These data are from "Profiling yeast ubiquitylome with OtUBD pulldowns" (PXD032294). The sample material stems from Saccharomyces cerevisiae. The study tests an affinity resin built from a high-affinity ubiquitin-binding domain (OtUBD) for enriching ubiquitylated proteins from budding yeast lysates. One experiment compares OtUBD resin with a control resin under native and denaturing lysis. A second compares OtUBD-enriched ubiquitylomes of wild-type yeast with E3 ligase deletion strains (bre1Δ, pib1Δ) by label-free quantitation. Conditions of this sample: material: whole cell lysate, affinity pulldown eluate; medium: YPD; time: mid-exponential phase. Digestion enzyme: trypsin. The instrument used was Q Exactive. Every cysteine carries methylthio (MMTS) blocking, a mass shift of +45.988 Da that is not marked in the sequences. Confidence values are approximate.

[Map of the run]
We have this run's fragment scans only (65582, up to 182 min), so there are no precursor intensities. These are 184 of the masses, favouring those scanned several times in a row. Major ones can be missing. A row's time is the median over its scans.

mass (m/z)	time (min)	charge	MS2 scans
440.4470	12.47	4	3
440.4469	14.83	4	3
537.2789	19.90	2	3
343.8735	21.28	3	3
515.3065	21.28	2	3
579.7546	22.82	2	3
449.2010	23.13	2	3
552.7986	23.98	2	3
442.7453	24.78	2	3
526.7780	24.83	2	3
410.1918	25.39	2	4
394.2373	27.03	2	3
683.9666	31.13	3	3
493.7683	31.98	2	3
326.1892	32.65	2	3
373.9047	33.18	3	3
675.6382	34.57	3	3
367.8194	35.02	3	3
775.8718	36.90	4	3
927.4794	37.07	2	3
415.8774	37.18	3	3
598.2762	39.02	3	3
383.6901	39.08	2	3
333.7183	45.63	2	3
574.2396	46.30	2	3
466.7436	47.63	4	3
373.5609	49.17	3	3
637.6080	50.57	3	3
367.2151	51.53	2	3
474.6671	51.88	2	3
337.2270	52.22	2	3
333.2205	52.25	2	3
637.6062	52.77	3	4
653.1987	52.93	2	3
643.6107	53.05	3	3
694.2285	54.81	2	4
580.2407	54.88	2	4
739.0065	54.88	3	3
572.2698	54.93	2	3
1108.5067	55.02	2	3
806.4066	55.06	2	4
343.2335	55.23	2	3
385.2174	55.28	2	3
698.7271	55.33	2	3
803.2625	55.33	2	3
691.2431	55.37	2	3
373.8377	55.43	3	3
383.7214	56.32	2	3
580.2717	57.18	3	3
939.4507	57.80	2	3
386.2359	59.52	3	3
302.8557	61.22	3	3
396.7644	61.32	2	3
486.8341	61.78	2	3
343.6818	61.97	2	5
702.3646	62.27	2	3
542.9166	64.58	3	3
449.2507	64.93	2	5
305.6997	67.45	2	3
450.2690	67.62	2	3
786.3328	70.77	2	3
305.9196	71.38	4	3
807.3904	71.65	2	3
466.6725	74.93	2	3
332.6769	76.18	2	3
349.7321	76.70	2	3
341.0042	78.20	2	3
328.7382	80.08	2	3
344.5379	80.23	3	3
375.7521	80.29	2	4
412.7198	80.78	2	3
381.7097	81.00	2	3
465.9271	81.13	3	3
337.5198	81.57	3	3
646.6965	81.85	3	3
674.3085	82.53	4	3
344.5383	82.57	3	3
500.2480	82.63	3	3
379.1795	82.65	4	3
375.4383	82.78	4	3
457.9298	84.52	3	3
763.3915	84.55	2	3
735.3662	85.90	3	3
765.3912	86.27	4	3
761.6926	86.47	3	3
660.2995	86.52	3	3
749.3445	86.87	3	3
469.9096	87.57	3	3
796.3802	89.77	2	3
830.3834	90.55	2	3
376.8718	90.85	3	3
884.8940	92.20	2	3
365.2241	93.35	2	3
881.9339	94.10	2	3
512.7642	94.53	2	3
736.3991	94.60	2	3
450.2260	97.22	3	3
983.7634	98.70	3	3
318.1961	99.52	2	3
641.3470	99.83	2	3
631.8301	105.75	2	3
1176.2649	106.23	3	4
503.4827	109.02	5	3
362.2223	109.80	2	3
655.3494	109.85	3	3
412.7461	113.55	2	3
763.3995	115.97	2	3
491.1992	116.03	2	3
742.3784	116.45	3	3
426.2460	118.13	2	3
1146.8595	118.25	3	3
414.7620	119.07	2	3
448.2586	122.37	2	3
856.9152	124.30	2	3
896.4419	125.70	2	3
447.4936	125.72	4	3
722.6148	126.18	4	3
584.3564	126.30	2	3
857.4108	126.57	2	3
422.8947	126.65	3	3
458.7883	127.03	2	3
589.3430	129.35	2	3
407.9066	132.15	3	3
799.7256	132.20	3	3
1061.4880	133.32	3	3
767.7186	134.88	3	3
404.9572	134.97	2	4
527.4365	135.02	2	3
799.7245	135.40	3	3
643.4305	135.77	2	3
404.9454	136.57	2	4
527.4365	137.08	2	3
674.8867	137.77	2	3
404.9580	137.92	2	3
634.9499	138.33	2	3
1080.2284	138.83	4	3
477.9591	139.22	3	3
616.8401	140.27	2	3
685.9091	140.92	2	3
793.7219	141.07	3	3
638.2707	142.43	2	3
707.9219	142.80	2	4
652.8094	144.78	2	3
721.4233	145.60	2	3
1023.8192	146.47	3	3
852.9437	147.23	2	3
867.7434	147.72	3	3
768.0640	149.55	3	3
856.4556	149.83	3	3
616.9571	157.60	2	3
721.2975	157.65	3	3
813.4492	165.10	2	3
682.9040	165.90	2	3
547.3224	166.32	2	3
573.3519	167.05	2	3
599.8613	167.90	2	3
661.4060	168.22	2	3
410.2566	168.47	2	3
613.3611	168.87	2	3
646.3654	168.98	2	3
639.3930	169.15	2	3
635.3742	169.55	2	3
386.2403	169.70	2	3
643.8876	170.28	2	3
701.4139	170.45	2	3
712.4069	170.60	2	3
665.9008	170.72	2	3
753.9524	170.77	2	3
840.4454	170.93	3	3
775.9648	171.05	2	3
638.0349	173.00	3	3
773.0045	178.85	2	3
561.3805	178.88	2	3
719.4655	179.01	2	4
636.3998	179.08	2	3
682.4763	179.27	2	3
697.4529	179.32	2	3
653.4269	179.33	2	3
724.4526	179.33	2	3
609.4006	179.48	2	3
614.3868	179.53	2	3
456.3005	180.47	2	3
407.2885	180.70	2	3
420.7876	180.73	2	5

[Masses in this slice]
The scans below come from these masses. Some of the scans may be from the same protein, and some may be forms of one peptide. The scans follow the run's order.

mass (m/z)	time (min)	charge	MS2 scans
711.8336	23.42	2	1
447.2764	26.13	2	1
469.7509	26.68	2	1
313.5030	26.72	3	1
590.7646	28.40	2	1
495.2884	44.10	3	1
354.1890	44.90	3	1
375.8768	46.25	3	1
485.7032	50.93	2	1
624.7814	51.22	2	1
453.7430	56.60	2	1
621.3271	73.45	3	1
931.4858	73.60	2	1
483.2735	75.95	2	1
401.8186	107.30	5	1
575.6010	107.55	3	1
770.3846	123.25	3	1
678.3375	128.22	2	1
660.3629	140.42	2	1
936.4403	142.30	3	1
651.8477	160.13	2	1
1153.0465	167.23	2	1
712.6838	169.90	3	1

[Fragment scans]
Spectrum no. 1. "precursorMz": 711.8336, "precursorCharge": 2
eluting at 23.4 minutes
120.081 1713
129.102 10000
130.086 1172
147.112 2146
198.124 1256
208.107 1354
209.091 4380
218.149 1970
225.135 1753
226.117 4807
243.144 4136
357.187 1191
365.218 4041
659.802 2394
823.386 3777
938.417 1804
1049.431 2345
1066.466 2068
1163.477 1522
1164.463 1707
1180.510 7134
Annotation: {"147.112": "y1 +K", "218.149": "y2 +A", "365.218": "y3 +F", "823.386": "y7", "938.417": "y8 +D", "1066.466": "y9 +Q", "1180.510": "y10 +N", "243.144": "b2 +NK", "357.187": "b3 +N", "129.102": "y1-H2O", "130.086": "y1-NH3", "1163.477": "y10-NH3", "225.135": "b2-H2O", "226.117": "b2-NH3", "120.081": "immonium F"}
Match: NKNQDSNQEFAK
Match confidence: 99%
Alternative assignments: -

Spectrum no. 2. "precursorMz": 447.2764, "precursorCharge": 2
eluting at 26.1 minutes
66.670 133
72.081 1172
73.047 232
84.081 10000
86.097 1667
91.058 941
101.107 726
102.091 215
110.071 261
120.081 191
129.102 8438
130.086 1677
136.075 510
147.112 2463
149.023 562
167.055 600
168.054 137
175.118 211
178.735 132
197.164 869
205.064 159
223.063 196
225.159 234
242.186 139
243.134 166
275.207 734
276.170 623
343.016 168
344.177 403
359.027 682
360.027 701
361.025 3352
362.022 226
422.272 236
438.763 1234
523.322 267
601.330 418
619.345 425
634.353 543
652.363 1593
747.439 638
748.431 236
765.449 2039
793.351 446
Annotation: {"147.112": "y1 +K", "275.207": "y2 +K", "422.272": "y3 +F", "523.322": "y4 +T", "652.363": "y5 +E", "765.449": "y6 +L", "242.186": "b2 +KL", "619.345": "b5 +ETF", "747.439": "b6 +K", "129.102": "y1-H2O", "130.086": "y1-NH3", "634.353": "y5-H2O", "225.159": "b2-NH3", "601.330": "b5-H2O", "101.107": "a1", "438.763": "precursor-NH3++", "84.081": "immonium K-NH3", "86.097": "immonium L/I", "120.081": "immonium F"}
Match: KLETFKK
Match confidence: 95%
Alternative assignments: -

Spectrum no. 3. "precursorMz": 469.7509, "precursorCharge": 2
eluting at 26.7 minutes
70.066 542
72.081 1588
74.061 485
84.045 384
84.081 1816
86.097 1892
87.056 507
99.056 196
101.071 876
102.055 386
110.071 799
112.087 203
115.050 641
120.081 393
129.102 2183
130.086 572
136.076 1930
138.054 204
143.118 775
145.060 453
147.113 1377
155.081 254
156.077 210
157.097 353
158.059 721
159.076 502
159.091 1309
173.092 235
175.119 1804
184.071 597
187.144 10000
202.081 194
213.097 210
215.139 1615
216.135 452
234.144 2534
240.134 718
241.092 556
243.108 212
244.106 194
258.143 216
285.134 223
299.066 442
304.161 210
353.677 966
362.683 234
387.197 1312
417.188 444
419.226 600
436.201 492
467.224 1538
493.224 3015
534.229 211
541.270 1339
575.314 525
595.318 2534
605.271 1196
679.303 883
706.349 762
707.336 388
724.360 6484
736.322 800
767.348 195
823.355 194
Annotation: {"175.119": "y1 +R", "304.161": "y2 +E", "467.224": "y3 +Y", "595.318": "y4 +K", "724.360": "y5 +E", "362.683": "y5++", "419.226": "y6++ +I", "215.139": "b2 +TI", "706.349": "y5-H2O", "707.336": "y5-NH3", "353.677": "y5-H2O++", "74.061": "a1", "187.144": "a2", "240.134": "internal EK-H2O", "258.143": "internal EK", "84.045": "immonium E-H2O", "84.081": "immonium K-NH3", "86.097": "immonium L/I", "102.055": "immonium E", "112.087": "immonium R-NH3", "136.076": "immonium Y"}
Match: TIEKYER
Match confidence: 99%
Alternative assignments: -

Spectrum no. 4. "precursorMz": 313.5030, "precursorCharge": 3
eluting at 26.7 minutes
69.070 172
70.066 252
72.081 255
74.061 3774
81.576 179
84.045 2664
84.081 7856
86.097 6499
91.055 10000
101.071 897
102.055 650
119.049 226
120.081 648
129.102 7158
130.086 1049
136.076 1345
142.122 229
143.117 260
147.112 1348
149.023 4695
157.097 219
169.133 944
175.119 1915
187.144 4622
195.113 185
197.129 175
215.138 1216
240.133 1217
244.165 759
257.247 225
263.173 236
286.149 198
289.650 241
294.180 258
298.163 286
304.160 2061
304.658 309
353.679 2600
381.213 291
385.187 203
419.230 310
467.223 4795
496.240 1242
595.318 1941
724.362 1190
Same neutral mass as scan 3, in a different charge state and at about the same time. The peaks in common include scan 3's b2, y1, y2, y3, y4, y5 and y6++.
Annotation: {"175.119": "y1 +R", "304.160": "y2 +E", "467.223": "y3 +Y", "595.318": "y4 +K", "298.163": "y4++", "724.362": "y5 +E", "419.230": "y6++ +I", "215.138": "b2 +TI", "286.149": "y2-H2O", "289.650": "y4-NH3++", "353.679": "y5-H2O++", "197.129": "b2-H2O", "74.061": "a1", "187.144": "a2", "84.045": "immonium E-H2O", "84.081": "immonium K-NH3", "86.097": "immonium L/I", "102.055": "immonium E", "136.076": "immonium Y"}
Match: TIEKYER
Match confidence: 99%
Alternative assignments: -

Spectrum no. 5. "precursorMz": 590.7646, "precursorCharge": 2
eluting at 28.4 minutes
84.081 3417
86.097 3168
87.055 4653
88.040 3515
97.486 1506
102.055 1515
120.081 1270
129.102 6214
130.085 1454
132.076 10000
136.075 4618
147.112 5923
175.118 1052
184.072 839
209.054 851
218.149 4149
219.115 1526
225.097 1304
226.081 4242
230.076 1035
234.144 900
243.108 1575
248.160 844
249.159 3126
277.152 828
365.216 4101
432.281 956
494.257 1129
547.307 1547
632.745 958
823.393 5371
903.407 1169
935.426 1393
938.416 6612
Compared with scan 1, this peptide measures about 242.14 Da lighter. The peaks in common include scan 1's y1, y2, y3, y7 and y8.
Annotation: {"147.112": "y1 +K", "218.149": "y2 +A", "365.216": "y3 +F", "494.257": "y4 +E", "823.393": "y7 +SNQ", "938.416": "y8 +D", "243.108": "b2 +NQ", "129.102": "y1-H2O", "130.085": "y1-NH3", "225.097": "b2-H2O", "226.081": "b2-NH3", "87.055": "a1", "84.081": "immonium K-NH3", "88.040": "immonium D", "102.055": "immonium E", "120.081": "immonium F"}
Match: NQDSNQEFAK
Match confidence: 99%
Alternative assignments: -

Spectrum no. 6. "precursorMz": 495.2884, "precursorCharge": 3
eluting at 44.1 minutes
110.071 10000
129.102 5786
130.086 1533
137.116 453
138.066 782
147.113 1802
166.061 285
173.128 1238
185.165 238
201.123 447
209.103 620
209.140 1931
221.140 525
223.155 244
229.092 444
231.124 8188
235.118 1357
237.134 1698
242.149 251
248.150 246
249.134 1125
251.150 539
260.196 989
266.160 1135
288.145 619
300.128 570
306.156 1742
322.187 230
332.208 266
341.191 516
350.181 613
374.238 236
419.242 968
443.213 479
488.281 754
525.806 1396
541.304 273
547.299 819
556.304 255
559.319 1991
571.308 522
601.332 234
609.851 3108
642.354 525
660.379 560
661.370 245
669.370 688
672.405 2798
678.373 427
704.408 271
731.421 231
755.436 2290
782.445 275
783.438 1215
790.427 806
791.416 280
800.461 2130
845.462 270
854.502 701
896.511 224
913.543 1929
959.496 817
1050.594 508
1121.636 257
Annotation: {"147.113": "y1 +K", "260.196": "y2 +L", "374.238": "y3 +N", "488.281": "y4 +N", "559.319": "y5 +A", "672.405": "y6 +L", "800.461": "y7 +Q", "913.543": "y8 +L", "1050.594": "y9 +H", "525.806": "y9++", "1121.636": "y10 +A", "609.851": "y11++ +P", "678.373": "y12++ +H", "266.160": "b2 +KH", "571.308": "b5 +PAH", "669.370": "b12++", "129.102": "y1-H2O", "130.086": "y1-NH3", "783.438": "y7-NH3", "896.511": "y8-NH3", "601.332": "y11-NH3++", "248.150": "b2-H2O", "249.134": "b2-NH3", "547.299": "b10-NH3++", "660.379": "b12-H2O++", "209.103": "internal AH", "223.155": "internal HL-CO", "229.092": "internal NN", "235.118": "internal HP", "242.149": "internal LQ", "251.150": "internal HL", "300.128": "internal ANN", "306.156": "internal HPA", "322.187": "internal AHL", "419.242": "internal PAHL", "443.213": "internal HPAH", "110.071": "immonium H"}
Match: KHPAHLQLANNLK
Match confidence: 99%
Alternative assignments: -

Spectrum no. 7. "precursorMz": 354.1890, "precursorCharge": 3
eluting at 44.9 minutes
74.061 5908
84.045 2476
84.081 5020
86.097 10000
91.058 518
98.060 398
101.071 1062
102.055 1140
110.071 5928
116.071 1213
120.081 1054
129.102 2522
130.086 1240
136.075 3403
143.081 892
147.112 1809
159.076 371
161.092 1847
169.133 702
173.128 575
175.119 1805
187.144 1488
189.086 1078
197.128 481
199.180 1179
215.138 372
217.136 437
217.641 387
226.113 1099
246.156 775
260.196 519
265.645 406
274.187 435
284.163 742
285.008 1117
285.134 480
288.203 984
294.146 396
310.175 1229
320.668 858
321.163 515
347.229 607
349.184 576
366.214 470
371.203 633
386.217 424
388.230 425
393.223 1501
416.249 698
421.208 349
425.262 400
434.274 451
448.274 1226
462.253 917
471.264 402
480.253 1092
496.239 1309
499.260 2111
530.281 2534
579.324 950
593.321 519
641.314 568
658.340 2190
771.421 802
Annotation: {"175.119": "y1 +R", "246.156": "y2 +A", "393.223": "y3 +F", "530.281": "y4 +H", "265.645": "y4++", "658.340": "y5 +Q", "771.421": "y6 +L", "386.217": "y6++", "480.253": "y8++ +ST", "189.086": "b2 +TS", "641.314": "y5-NH3", "321.163": "y5-NH3++", "74.061": "a1", "161.092": "a2", "187.144": "internal TL-CO", "197.128": "internal TL-H2O", "215.138": "internal TL", "285.134": "internal HF", "84.045": "immonium Q-NH3", "86.097": "immonium L/I", "101.071": "immonium Q", "110.071": "immonium H", "120.081": "immonium F"}
Match: TSTLQHFAR
Match confidence: 99%
Alternative assignments: -

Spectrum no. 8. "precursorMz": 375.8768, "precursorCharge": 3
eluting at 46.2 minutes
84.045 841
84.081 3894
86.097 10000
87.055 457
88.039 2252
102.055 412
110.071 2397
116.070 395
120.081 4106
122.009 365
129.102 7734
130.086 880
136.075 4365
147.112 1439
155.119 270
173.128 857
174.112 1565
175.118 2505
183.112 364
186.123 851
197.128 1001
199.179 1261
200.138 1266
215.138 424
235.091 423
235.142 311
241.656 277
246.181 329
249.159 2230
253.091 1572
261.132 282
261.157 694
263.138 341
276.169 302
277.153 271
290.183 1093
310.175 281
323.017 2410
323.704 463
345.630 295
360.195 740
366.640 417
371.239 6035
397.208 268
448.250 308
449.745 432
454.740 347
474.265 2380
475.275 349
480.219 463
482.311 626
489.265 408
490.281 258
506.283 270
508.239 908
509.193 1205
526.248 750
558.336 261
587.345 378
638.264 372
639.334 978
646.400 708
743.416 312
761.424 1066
Annotation: {"175.118": "y1 +R", "371.239": "y3 +PV", "186.123": "y3++", "646.400": "y5 +FK", "323.704": "y5++", "761.424": "y6 +D", "449.745": "y7++ +H", "506.283": "y8++ +L", "480.219": "b4", "482.311": "y4-NH3", "241.656": "y4-NH3++", "743.416": "y6-H2O", "87.055": "a1", "200.138": "a2", "84.081": "immonium K-NH3", "86.097": "immonium L/I", "88.039": "immonium D", "110.071": "immonium H", "120.081": "immonium F"}
Match: NLHDFKPVR
Match confidence: 99%
Alternative assignments: -

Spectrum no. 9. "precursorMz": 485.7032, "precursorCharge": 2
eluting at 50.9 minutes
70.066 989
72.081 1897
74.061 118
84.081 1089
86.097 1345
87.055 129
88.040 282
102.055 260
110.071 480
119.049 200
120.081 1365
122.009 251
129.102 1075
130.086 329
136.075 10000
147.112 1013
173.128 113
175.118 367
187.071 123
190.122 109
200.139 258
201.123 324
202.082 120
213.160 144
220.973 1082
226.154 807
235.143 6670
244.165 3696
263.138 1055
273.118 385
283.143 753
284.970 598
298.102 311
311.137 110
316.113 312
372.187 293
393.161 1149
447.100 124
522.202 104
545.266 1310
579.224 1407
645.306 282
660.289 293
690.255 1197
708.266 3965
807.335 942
Annotation: {"147.112": "y1 +K", "244.165": "y2 +P", "393.161": "y3 +C", "522.202": "y4 +E", "579.224": "y5 +G", "708.266": "y6 +E", "807.335": "y7 +V", "263.138": "b2 +YV", "129.102": "y1-H2O", "130.086": "y1-NH3", "226.154": "y2-H2O", "690.255": "y6-H2O", "235.143": "a2", "187.071": "internal EG", "298.102": "internal EGE-H2O", "316.113": "internal EGE", "70.066": "immonium P", "72.081": "immonium V", "84.081": "immonium K-NH3", "102.055": "immonium E", "136.075": "immonium Y"}
Match: YVEGECPK
Match confidence: 99%
Alternative assignments: -

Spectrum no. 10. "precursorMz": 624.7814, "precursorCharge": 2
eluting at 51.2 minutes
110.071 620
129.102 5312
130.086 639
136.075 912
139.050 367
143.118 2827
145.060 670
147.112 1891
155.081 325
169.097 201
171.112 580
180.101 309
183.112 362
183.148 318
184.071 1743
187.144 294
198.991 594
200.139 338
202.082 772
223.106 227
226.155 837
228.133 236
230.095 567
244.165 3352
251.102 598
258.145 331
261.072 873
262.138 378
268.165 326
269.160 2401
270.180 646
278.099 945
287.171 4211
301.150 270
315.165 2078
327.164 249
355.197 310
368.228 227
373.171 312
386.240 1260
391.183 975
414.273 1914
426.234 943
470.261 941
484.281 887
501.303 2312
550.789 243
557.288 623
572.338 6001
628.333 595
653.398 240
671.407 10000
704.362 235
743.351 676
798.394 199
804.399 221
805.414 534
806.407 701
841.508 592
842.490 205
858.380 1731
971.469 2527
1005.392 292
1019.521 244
Annotation: {"147.112": "y1 +K", "244.165": "y2 +P", "470.261": "y4 +PE", "557.288": "y5 +S", "628.333": "y6 +A", "743.351": "y7 +D", "858.380": "y8 +D", "971.469": "y9 +L", "278.099": "b2 +CK", "391.183": "b3 +L", "1005.392": "b9", "129.102": "y1-H2O", "130.086": "y1-NH3", "226.155": "y2-H2O", "355.197": "y3-H2O", "261.072": "b2-NH3", "373.171": "b3-H2O"}
Match: CKLDDASPEPK
Match confidence: 99%
Alternative assignments: -

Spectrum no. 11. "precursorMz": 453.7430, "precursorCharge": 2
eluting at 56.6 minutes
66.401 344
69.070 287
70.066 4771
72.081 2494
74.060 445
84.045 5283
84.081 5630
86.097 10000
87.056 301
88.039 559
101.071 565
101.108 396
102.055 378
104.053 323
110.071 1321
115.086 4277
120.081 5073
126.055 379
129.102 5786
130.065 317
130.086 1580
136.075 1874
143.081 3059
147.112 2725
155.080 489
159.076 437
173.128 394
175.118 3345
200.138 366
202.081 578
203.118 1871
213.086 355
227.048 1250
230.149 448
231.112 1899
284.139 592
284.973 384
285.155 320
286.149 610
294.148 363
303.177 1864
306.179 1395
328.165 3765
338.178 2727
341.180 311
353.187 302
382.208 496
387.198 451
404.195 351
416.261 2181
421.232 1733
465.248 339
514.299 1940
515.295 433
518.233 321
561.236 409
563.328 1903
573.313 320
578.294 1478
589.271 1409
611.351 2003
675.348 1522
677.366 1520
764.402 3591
Annotation: {"175.118": "y1 +R", "303.177": "y2 +Q", "416.261": "y3 +L", "563.328": "y4 +F", "677.366": "y5 +N", "764.402": "y6 +S", "143.081": "b2 +AA", "286.149": "y2-NH3", "115.086": "a2", "84.045": "immonium Q-NH3", "86.097": "immonium L/I", "87.056": "immonium N", "101.071": "immonium Q", "120.081": "immonium F"}
Match: AASNFLQR
Match confidence: 99%
Alternative assignments: -

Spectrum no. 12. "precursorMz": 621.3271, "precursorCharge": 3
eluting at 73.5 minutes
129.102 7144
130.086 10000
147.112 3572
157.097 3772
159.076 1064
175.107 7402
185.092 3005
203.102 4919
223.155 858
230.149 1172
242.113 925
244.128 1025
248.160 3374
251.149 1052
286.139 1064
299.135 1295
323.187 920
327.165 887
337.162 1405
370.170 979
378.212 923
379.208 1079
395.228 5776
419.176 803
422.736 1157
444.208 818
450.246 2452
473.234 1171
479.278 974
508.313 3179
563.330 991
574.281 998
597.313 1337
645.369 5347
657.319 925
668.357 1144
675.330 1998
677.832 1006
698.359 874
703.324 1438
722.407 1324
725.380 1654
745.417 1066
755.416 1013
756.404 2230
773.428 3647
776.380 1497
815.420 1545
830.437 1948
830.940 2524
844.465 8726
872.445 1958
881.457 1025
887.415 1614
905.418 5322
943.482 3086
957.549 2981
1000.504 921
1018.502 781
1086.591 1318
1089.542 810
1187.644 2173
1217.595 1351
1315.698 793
Annotation: {"147.112": "y1 +K", "248.160": "y2 +T", "395.228": "y3 +F", "508.313": "y4 +I", "645.369": "y5 +H", "323.187": "y5++", "773.428": "y6 +Q", "844.465": "y7 +A", "422.736": "y7++", "957.549": "y8 +I", "479.278": "y8++", "1086.591": "y9 +E", "1187.644": "y10 +T", "1315.698": "y11 +Q", "830.437": "y14++ +TDK", "203.102": "b2 +TT", "419.176": "b4 +TD", "675.330": "b6 +KQ", "776.380": "b7 +T", "905.418": "b8 +E", "1018.502": "b9 +I", "1089.542": "b10 +A", "1217.595": "b11 +Q", "677.832": "b12++ +H", "129.102": "y1-H2O", "130.086": "y1-NH3", "230.149": "y2-H2O", "755.416": "y6-H2O", "756.404": "y6-NH3", "378.212": "y6-H2O++", "872.445": "y15-NH3++", "185.092": "b2-H2O", "286.139": "b3-H2O", "657.319": "b6-H2O", "887.415": "b8-H2O", "444.208": "b8-H2O++", "175.107": "a2", "223.155": "internal HI-CO", "244.128": "internal DK", "251.149": "internal HI", "337.162": "internal AQH", "379.208": "internal QHI", "450.246": "internal IAQH", "473.234": "internal TDKQ", "830.940": "y14++ iso1"}
Match: TTTDKQTEIAQHIFTK
Match confidence: 99%
Alternative assignments: -

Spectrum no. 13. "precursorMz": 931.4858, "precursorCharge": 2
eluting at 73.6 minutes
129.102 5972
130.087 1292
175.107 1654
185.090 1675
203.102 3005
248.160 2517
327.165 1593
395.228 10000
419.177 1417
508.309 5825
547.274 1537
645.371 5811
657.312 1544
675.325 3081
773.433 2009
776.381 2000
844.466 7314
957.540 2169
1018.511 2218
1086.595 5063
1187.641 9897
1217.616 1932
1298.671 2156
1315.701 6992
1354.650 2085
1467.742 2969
Same neutral mass as scan 12, at another charge and at about the same time. The peaks in common include that scan's y4, y5, y6, y7, y8, y9, y10 and y11.
Annotation: {"248.160": "y2 +TK", "395.228": "y3 +F", "508.309": "y4 +I", "645.371": "y5 +H", "773.433": "y6 +Q", "844.466": "y7 +A", "957.540": "y8 +I", "1086.595": "y9 +E", "1187.641": "y10 +T", "1315.701": "y11 +Q", "203.102": "b2 +TT", "419.177": "b4 +TD", "547.274": "b5 +K", "675.325": "b6 +Q", "776.381": "b7 +T", "1018.511": "b9 +EI", "1217.616": "b11 +AQ", "1354.650": "b12 +H", "1467.742": "b13 +I", "129.102": "y1-H2O", "130.087": "y1-NH3", "1298.671": "y11-NH3", "185.090": "b2-H2O", "657.312": "b6-H2O", "175.107": "a2"}
Match: TTTDKQTEIAQHIFTK
Match confidence: 99%
Alternative assignments: -

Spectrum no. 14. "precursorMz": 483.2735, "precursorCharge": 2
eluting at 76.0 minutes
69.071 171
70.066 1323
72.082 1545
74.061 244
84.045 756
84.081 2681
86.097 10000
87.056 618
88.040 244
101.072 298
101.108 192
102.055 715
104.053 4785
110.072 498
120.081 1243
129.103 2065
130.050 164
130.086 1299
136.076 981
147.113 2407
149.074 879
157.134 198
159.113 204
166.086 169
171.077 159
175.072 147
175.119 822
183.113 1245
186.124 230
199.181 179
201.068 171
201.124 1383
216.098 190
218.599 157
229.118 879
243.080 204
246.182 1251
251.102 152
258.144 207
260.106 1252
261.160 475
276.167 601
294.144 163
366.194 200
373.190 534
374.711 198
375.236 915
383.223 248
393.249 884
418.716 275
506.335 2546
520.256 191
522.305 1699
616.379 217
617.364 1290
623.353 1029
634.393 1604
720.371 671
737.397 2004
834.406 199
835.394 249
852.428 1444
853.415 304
Annotation: {"147.113": "y1 +K", "246.182": "y2 +V", "393.249": "y3 +F", "720.371": "b6", "129.103": "y1-H2O", "130.086": "y1-NH3", "375.236": "y3-H2O", "74.061": "a1", "72.082": "immonium V", "84.081": "immonium K-NH3", "86.097": "immonium L/I", "88.040": "immonium D", "101.108": "immonium K", "120.081": "immonium F"}
Match: TRLDSFVK
Match confidence: 30%
Alternative assignments: something else [70%]

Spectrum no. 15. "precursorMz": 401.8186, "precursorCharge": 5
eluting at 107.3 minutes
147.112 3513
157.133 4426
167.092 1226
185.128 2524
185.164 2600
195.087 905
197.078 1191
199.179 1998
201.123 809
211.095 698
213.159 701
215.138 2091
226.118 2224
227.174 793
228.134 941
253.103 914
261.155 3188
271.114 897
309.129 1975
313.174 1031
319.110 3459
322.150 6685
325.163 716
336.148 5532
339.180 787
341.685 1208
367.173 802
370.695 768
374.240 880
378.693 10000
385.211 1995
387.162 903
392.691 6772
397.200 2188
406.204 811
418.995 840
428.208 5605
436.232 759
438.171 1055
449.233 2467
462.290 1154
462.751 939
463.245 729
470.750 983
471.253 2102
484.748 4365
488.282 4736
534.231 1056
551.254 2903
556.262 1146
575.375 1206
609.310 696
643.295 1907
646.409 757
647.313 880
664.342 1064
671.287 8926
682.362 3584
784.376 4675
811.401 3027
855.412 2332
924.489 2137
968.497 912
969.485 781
Annotation: {"147.112": "y1 +K", "261.155": "y2 +N", "374.240": "y3 +I", "488.282": "y4 +N", "313.174": "y5++ +H", "682.362": "y6 +G", "341.685": "y6++", "811.401": "y7 +E", "406.204": "y7++", "924.489": "y8 +L", "462.751": "y8++", "647.313": "b5", "784.376": "b6 +H", "392.691": "b6++", "449.233": "b7++ +L", "968.497": "b8 +A", "484.748": "b8++", "471.253": "y4-NH3", "397.200": "y7-H2O++", "201.123": "a2", "309.129": "internal GHN", "387.162": "internal DDR", "438.171": "internal EGHN", "534.231": "internal DDRF", "556.262": "internal DRFH"}
Match: IDDRFHLAILEGHNINK
Match confidence: 99%
Alternative assignments: -

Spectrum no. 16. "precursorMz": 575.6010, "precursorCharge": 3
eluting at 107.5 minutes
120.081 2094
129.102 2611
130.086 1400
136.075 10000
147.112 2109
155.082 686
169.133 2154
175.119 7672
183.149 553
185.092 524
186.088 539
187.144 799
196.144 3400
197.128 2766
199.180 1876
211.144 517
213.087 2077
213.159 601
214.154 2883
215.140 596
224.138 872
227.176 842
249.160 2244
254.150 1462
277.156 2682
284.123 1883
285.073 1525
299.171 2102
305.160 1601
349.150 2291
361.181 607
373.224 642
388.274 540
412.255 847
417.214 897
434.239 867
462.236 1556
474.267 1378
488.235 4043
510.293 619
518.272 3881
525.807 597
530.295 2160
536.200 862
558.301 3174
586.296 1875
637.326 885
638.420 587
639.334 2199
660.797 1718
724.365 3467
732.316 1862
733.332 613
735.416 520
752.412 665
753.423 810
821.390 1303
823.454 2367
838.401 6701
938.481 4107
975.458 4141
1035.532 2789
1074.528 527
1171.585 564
Annotation: {"175.119": "y1 +R", "361.181": "y3 +AD", "474.267": "y4 +L", "637.326": "y5 +Y", "724.365": "y6 +S", "838.401": "y7 +N", "975.458": "y8 +H", "488.235": "y8++", "1074.528": "y9 +V", "1171.585": "y10 +P", "586.296": "y10++", "660.797": "y11++ +C", "821.390": "y7-NH3", "733.332": "y12-H2O++", "224.138": "b2-H2O", "536.200": "b4-H2O", "732.316": "b6-H2O", "214.154": "a2", "169.133": "internal PV-CO", "197.128": "internal PV", "249.160": "internal LY-CO", "277.156": "internal LY", "136.075": "immonium Y"}
Match: QLYCPVHNSYLADR
Match confidence: 99%
Alternative assignments: -
Looks chimeric with: IPDAIESYIK, 2+, precursor 574.81. Ions: y1 147.112, b2 211.144, b5 510.293, b6 639.334, y7 823.454, y8 938.481, y9 1035.532

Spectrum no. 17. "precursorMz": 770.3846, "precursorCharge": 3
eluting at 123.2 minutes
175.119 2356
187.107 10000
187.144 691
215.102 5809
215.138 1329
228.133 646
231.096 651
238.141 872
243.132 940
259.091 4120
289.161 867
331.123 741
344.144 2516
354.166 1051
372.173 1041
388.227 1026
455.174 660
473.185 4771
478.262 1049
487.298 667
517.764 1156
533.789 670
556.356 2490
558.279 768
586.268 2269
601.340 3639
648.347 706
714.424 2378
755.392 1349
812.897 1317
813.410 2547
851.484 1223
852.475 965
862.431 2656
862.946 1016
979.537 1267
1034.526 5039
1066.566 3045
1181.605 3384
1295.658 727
Annotation: {"175.119": "y1 +R", "289.161": "y2 +N", "388.227": "y3 +V", "487.298": "y4 +V", "601.340": "y5 +N", "714.424": "y6 +I", "851.484": "y7 +H", "979.537": "y9 +GA", "1066.566": "y10 +S", "533.789": "y10++", "1181.605": "y11 +D", "755.392": "y14++ +TNL", "812.897": "y15++ +D", "862.431": "y16++ +V", "215.102": "b2 +DV", "344.144": "b3 +E", "473.185": "b4 +E", "586.268": "b5 +L", "455.174": "b4-H2O", "187.107": "a2", "558.279": "a5", "215.138": "internal EL-CO", "228.133": "internal NL", "231.096": "internal EE-CO", "243.132": "internal EL", "259.091": "internal EE", "331.123": "internal DTN", "354.166": "internal EEL-H2O", "372.173": "internal EEL"}
Match: DVEELVDTNLDSGAHINVVNR
Match confidence: 99%
Alternative assignments: -

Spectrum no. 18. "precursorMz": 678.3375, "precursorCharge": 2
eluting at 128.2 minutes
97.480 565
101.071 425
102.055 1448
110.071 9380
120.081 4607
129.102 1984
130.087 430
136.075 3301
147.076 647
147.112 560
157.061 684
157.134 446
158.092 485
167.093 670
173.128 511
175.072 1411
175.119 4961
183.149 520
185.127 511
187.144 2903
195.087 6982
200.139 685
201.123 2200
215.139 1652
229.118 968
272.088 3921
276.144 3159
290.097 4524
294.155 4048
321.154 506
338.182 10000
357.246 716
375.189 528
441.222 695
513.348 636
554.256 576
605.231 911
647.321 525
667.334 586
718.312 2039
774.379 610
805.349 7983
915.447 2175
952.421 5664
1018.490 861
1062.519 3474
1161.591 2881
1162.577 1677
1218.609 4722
Annotation: {"175.119": "y1 +R", "338.182": "y2 +Y", "554.256": "y4 +TD", "667.334": "y5 +L", "915.447": "y7 +TF", "1062.519": "y8 +F", "1161.591": "y9 +V", "1218.609": "y10 +G", "195.087": "b2 +HG", "294.155": "b3 +V", "441.222": "b4 +F", "1018.490": "b9", "158.092": "y1-NH3", "321.154": "y2-NH3", "276.144": "b3-H2O", "167.093": "a2", "187.144": "internal LT-CO", "215.139": "internal LT", "110.071": "immonium H", "120.081": "immonium F", "136.075": "immonium Y"}
Match: HGVFTFLTDYR
Match confidence: 99%
Alternative assignments: -

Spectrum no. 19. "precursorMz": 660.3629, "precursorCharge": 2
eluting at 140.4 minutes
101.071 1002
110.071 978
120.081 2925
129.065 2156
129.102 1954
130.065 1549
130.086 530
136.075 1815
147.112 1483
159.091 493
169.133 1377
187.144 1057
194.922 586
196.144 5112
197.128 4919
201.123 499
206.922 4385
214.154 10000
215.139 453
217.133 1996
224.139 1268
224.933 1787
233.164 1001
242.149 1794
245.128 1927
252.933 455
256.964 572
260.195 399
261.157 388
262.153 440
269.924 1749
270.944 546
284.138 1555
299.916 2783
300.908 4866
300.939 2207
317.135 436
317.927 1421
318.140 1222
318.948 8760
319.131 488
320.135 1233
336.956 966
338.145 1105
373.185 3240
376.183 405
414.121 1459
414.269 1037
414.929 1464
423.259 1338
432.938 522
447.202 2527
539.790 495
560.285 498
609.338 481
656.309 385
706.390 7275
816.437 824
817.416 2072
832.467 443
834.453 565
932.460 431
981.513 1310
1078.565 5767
Annotation: {"147.112": "y1 +K", "260.195": "y2 +L", "423.259": "y3 +Y", "609.338": "y4 +W", "706.390": "y5 +P", "834.453": "y6 +Q", "981.513": "y7 +F", "1078.565": "y8 +P", "539.790": "y8++", "242.149": "b2 +QI", "129.102": "y1-H2O", "130.086": "y1-NH3", "817.416": "y6-NH3", "224.139": "b2-H2O", "101.071": "a1", "214.154": "a2", "373.185": "internal PFQ", "447.202": "internal PWY", "560.285": "internal PWYL", "120.081": "immonium F", "136.075": "immonium Y", "159.091": "immonium W"}
Match: QIPFQPWYLK
Match confidence: 99%
Alternative assignments: -

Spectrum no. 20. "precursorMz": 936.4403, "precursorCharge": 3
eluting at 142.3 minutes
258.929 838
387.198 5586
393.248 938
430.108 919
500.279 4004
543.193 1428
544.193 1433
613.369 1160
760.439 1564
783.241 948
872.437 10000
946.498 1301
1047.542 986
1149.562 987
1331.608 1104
Annotation: {"387.198": "y3 +PDR", "500.279": "y4 +L", "613.369": "y5 +I", "760.439": "y6 +F", "946.498": "y8 +GE", "1047.542": "y9 +T", "1331.608": "b13", "872.437": "y7-NH3"}
Match: LTLSPSGN(deam)DSETQYYTTGEFILPDR with an M+2 precursor
Match confidence: 65%
Alternative assignments: LTLSPSGNDSETQ(deam)YYTTGEFILPDR with an M+2 precursor [20%]; something else [15%]

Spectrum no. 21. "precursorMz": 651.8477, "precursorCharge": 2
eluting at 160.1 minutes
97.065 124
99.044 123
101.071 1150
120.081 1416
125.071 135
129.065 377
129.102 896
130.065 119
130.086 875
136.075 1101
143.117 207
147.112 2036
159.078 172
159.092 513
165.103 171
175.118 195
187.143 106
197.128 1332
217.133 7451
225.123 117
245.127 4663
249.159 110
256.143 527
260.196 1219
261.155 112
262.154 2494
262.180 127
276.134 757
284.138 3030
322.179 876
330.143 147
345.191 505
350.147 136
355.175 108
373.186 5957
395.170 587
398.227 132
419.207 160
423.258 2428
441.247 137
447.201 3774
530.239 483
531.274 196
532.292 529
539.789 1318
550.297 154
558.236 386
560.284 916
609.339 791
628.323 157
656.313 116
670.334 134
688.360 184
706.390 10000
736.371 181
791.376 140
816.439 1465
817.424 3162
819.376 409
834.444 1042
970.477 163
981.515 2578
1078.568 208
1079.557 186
Compared with scan 19, the neutral mass is about 17.03 Da lighter. Shared peaks include scan 19's y2, y3, y4, y5, y6, y7, y8 and y8++. Moved by the same mass: that scan's b2 to 225.123.
Annotation: {"147.112": "y1 +K", "260.196": "y2 +L", "423.258": "y3 +Y", "609.339": "y4 +W", "706.390": "y5 +P", "834.444": "y6 +Q", "981.515": "y7 +F", "1078.568": "y8 +P", "539.789": "y8++", "225.123": "b2 +(pyro)-QI", "322.179": "b3 +P", "129.102": "y1-H2O", "130.086": "y1-NH3", "817.424": "y6-NH3", "531.274": "y8-NH3++", "197.128": "a2", "217.133": "internal PF-CO", "245.127": "internal PF", "256.143": "internal PW-CO", "276.134": "internal FQ", "284.138": "internal PW", "350.147": "internal WY", "373.186": "internal PFQ", "447.201": "internal PWY", "560.284": "internal PWYL", "656.313": "internal PFQPW", "819.376": "internal PFQPWY", "101.071": "immonium Q", "120.081": "immonium F", "136.075": "immonium Y", "159.092": "immonium W"}
Match: (pyro)-QIPFQPWYLK
Match confidence: 99%
Alternative assignments: -

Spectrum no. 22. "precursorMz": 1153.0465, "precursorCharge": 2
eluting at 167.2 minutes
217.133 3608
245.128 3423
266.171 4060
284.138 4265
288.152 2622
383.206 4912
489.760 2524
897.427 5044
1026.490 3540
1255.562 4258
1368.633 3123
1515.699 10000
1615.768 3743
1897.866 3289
Annotation: {"897.427": "y7", "1026.490": "y8 +E", "1255.562": "y10 +ND", "1368.633": "y11 +L", "1515.699": "y12 +F", "1897.866": "y15 +PWV", "245.128": "b2 +FP", "217.133": "a2", "284.138": "internal PW", "383.206": "internal PWV"}
Match: FPYPWVFLNDEPFTEEFK
Match confidence: 90%
Alternative assignments: -

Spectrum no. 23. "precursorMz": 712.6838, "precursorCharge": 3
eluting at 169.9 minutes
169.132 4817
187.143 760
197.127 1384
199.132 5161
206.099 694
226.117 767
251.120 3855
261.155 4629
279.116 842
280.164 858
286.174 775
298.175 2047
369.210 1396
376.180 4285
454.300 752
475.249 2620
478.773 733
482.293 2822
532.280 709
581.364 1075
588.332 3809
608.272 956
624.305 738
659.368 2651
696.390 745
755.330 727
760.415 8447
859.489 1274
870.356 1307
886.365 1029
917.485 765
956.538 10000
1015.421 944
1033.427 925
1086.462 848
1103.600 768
Annotation: {"261.155": "y2 +NK", "376.180": "y3 +D", "475.249": "y4 +V", "588.332": "y5 +L", "659.368": "y6 +A", "760.415": "y7 +T", "859.489": "y8 +V", "956.538": "y9 +P", "478.773": "y9++", "1103.600": "y10 +F", "279.116": "b2 +MF", "608.272": "b5 +TDL", "755.330": "b6 +F", "870.356": "b7 +D", "1033.427": "b8 +Y", "1015.421": "b8-H2O", "251.120": "a2", "169.132": "internal PV-CO", "197.127": "internal PV", "280.164": "internal PVT-H2O", "286.174": "internal TAL", "298.175": "internal PVT", "369.210": "internal PVTA", "482.293": "internal PVTAL", "581.364": "internal PVTALV"}
Match: MFTDLFDYFPVTALVDNK
Match confidence: 99%
Alternative assignments: -

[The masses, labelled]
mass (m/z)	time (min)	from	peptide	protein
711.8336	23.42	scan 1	NKNQDSNQEFAK	WBP1
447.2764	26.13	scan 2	KLETFKK	WBP1 (or a close relative)
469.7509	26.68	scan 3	TIEKYER	SUP35
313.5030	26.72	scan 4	TIEKYER	SUP35
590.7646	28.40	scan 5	NQDSNQEFAK	WBP1
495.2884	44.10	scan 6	KHPAHLQLANNLK	MES1
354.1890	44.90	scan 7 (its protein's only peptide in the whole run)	TSTLQHFAR	DBP7 (rests on one peptide)
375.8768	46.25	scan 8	NLHDFKPVR	YPK3
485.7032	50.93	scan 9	YVEGECPK	MES1
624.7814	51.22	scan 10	CKLDDASPEPK	MES1
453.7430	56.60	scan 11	AASNFLQR	MDR1
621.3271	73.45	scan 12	TTTDKQTEIAQHIFTK	MES1
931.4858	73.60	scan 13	TTTDKQTEIAQHIFTK	MES1
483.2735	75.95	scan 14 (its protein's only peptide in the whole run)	TRLDSFVK (only a guess)	YBR072C-A, if the peptide is right (rests on one peptide)
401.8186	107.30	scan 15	IDDRFHLAILEGHNINK	MES1
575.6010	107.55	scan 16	QLYCPVHNSYLADR	MES1
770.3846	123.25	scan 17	DVEELVDTNLDSGAHINVVNR	NCA2
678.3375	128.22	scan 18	HGVFTFLTDYR	WBP1
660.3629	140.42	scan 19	QIPFQPWYLK	EMP70
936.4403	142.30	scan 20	LTLSPSGN(deam)DSETQYYTTGEFILPDR with an M+2 precursor (uncertain)	WBP1
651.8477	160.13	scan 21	(pyro)-QIPFQPWYLK	EMP70
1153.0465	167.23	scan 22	FPYPWVFLNDEPFTEEFK	KRE2
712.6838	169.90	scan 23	MFTDLFDYFPVTALVDNK	PPH22

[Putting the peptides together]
- Scans 1, 2, 5, 18 and 20: 5 peptides of Dolichyl-diphosphooligosaccharide--protein glycosyltransferase subunit WBP1 (WBP1, P33767). These scans cover residues 240-251, 325-360 and 422-428 of its 430 residues. 1 of the peptides could also come from a close relative.
- Scans 6, 9, 10, 12, 13, 15 and 16: 6 peptides of Methionine--tRNA ligase, cytoplasmic (MES1, P00958). These scans cover residues 12-24, 289-304, 318-339, 367-377 and 710-726 of its 751 residues.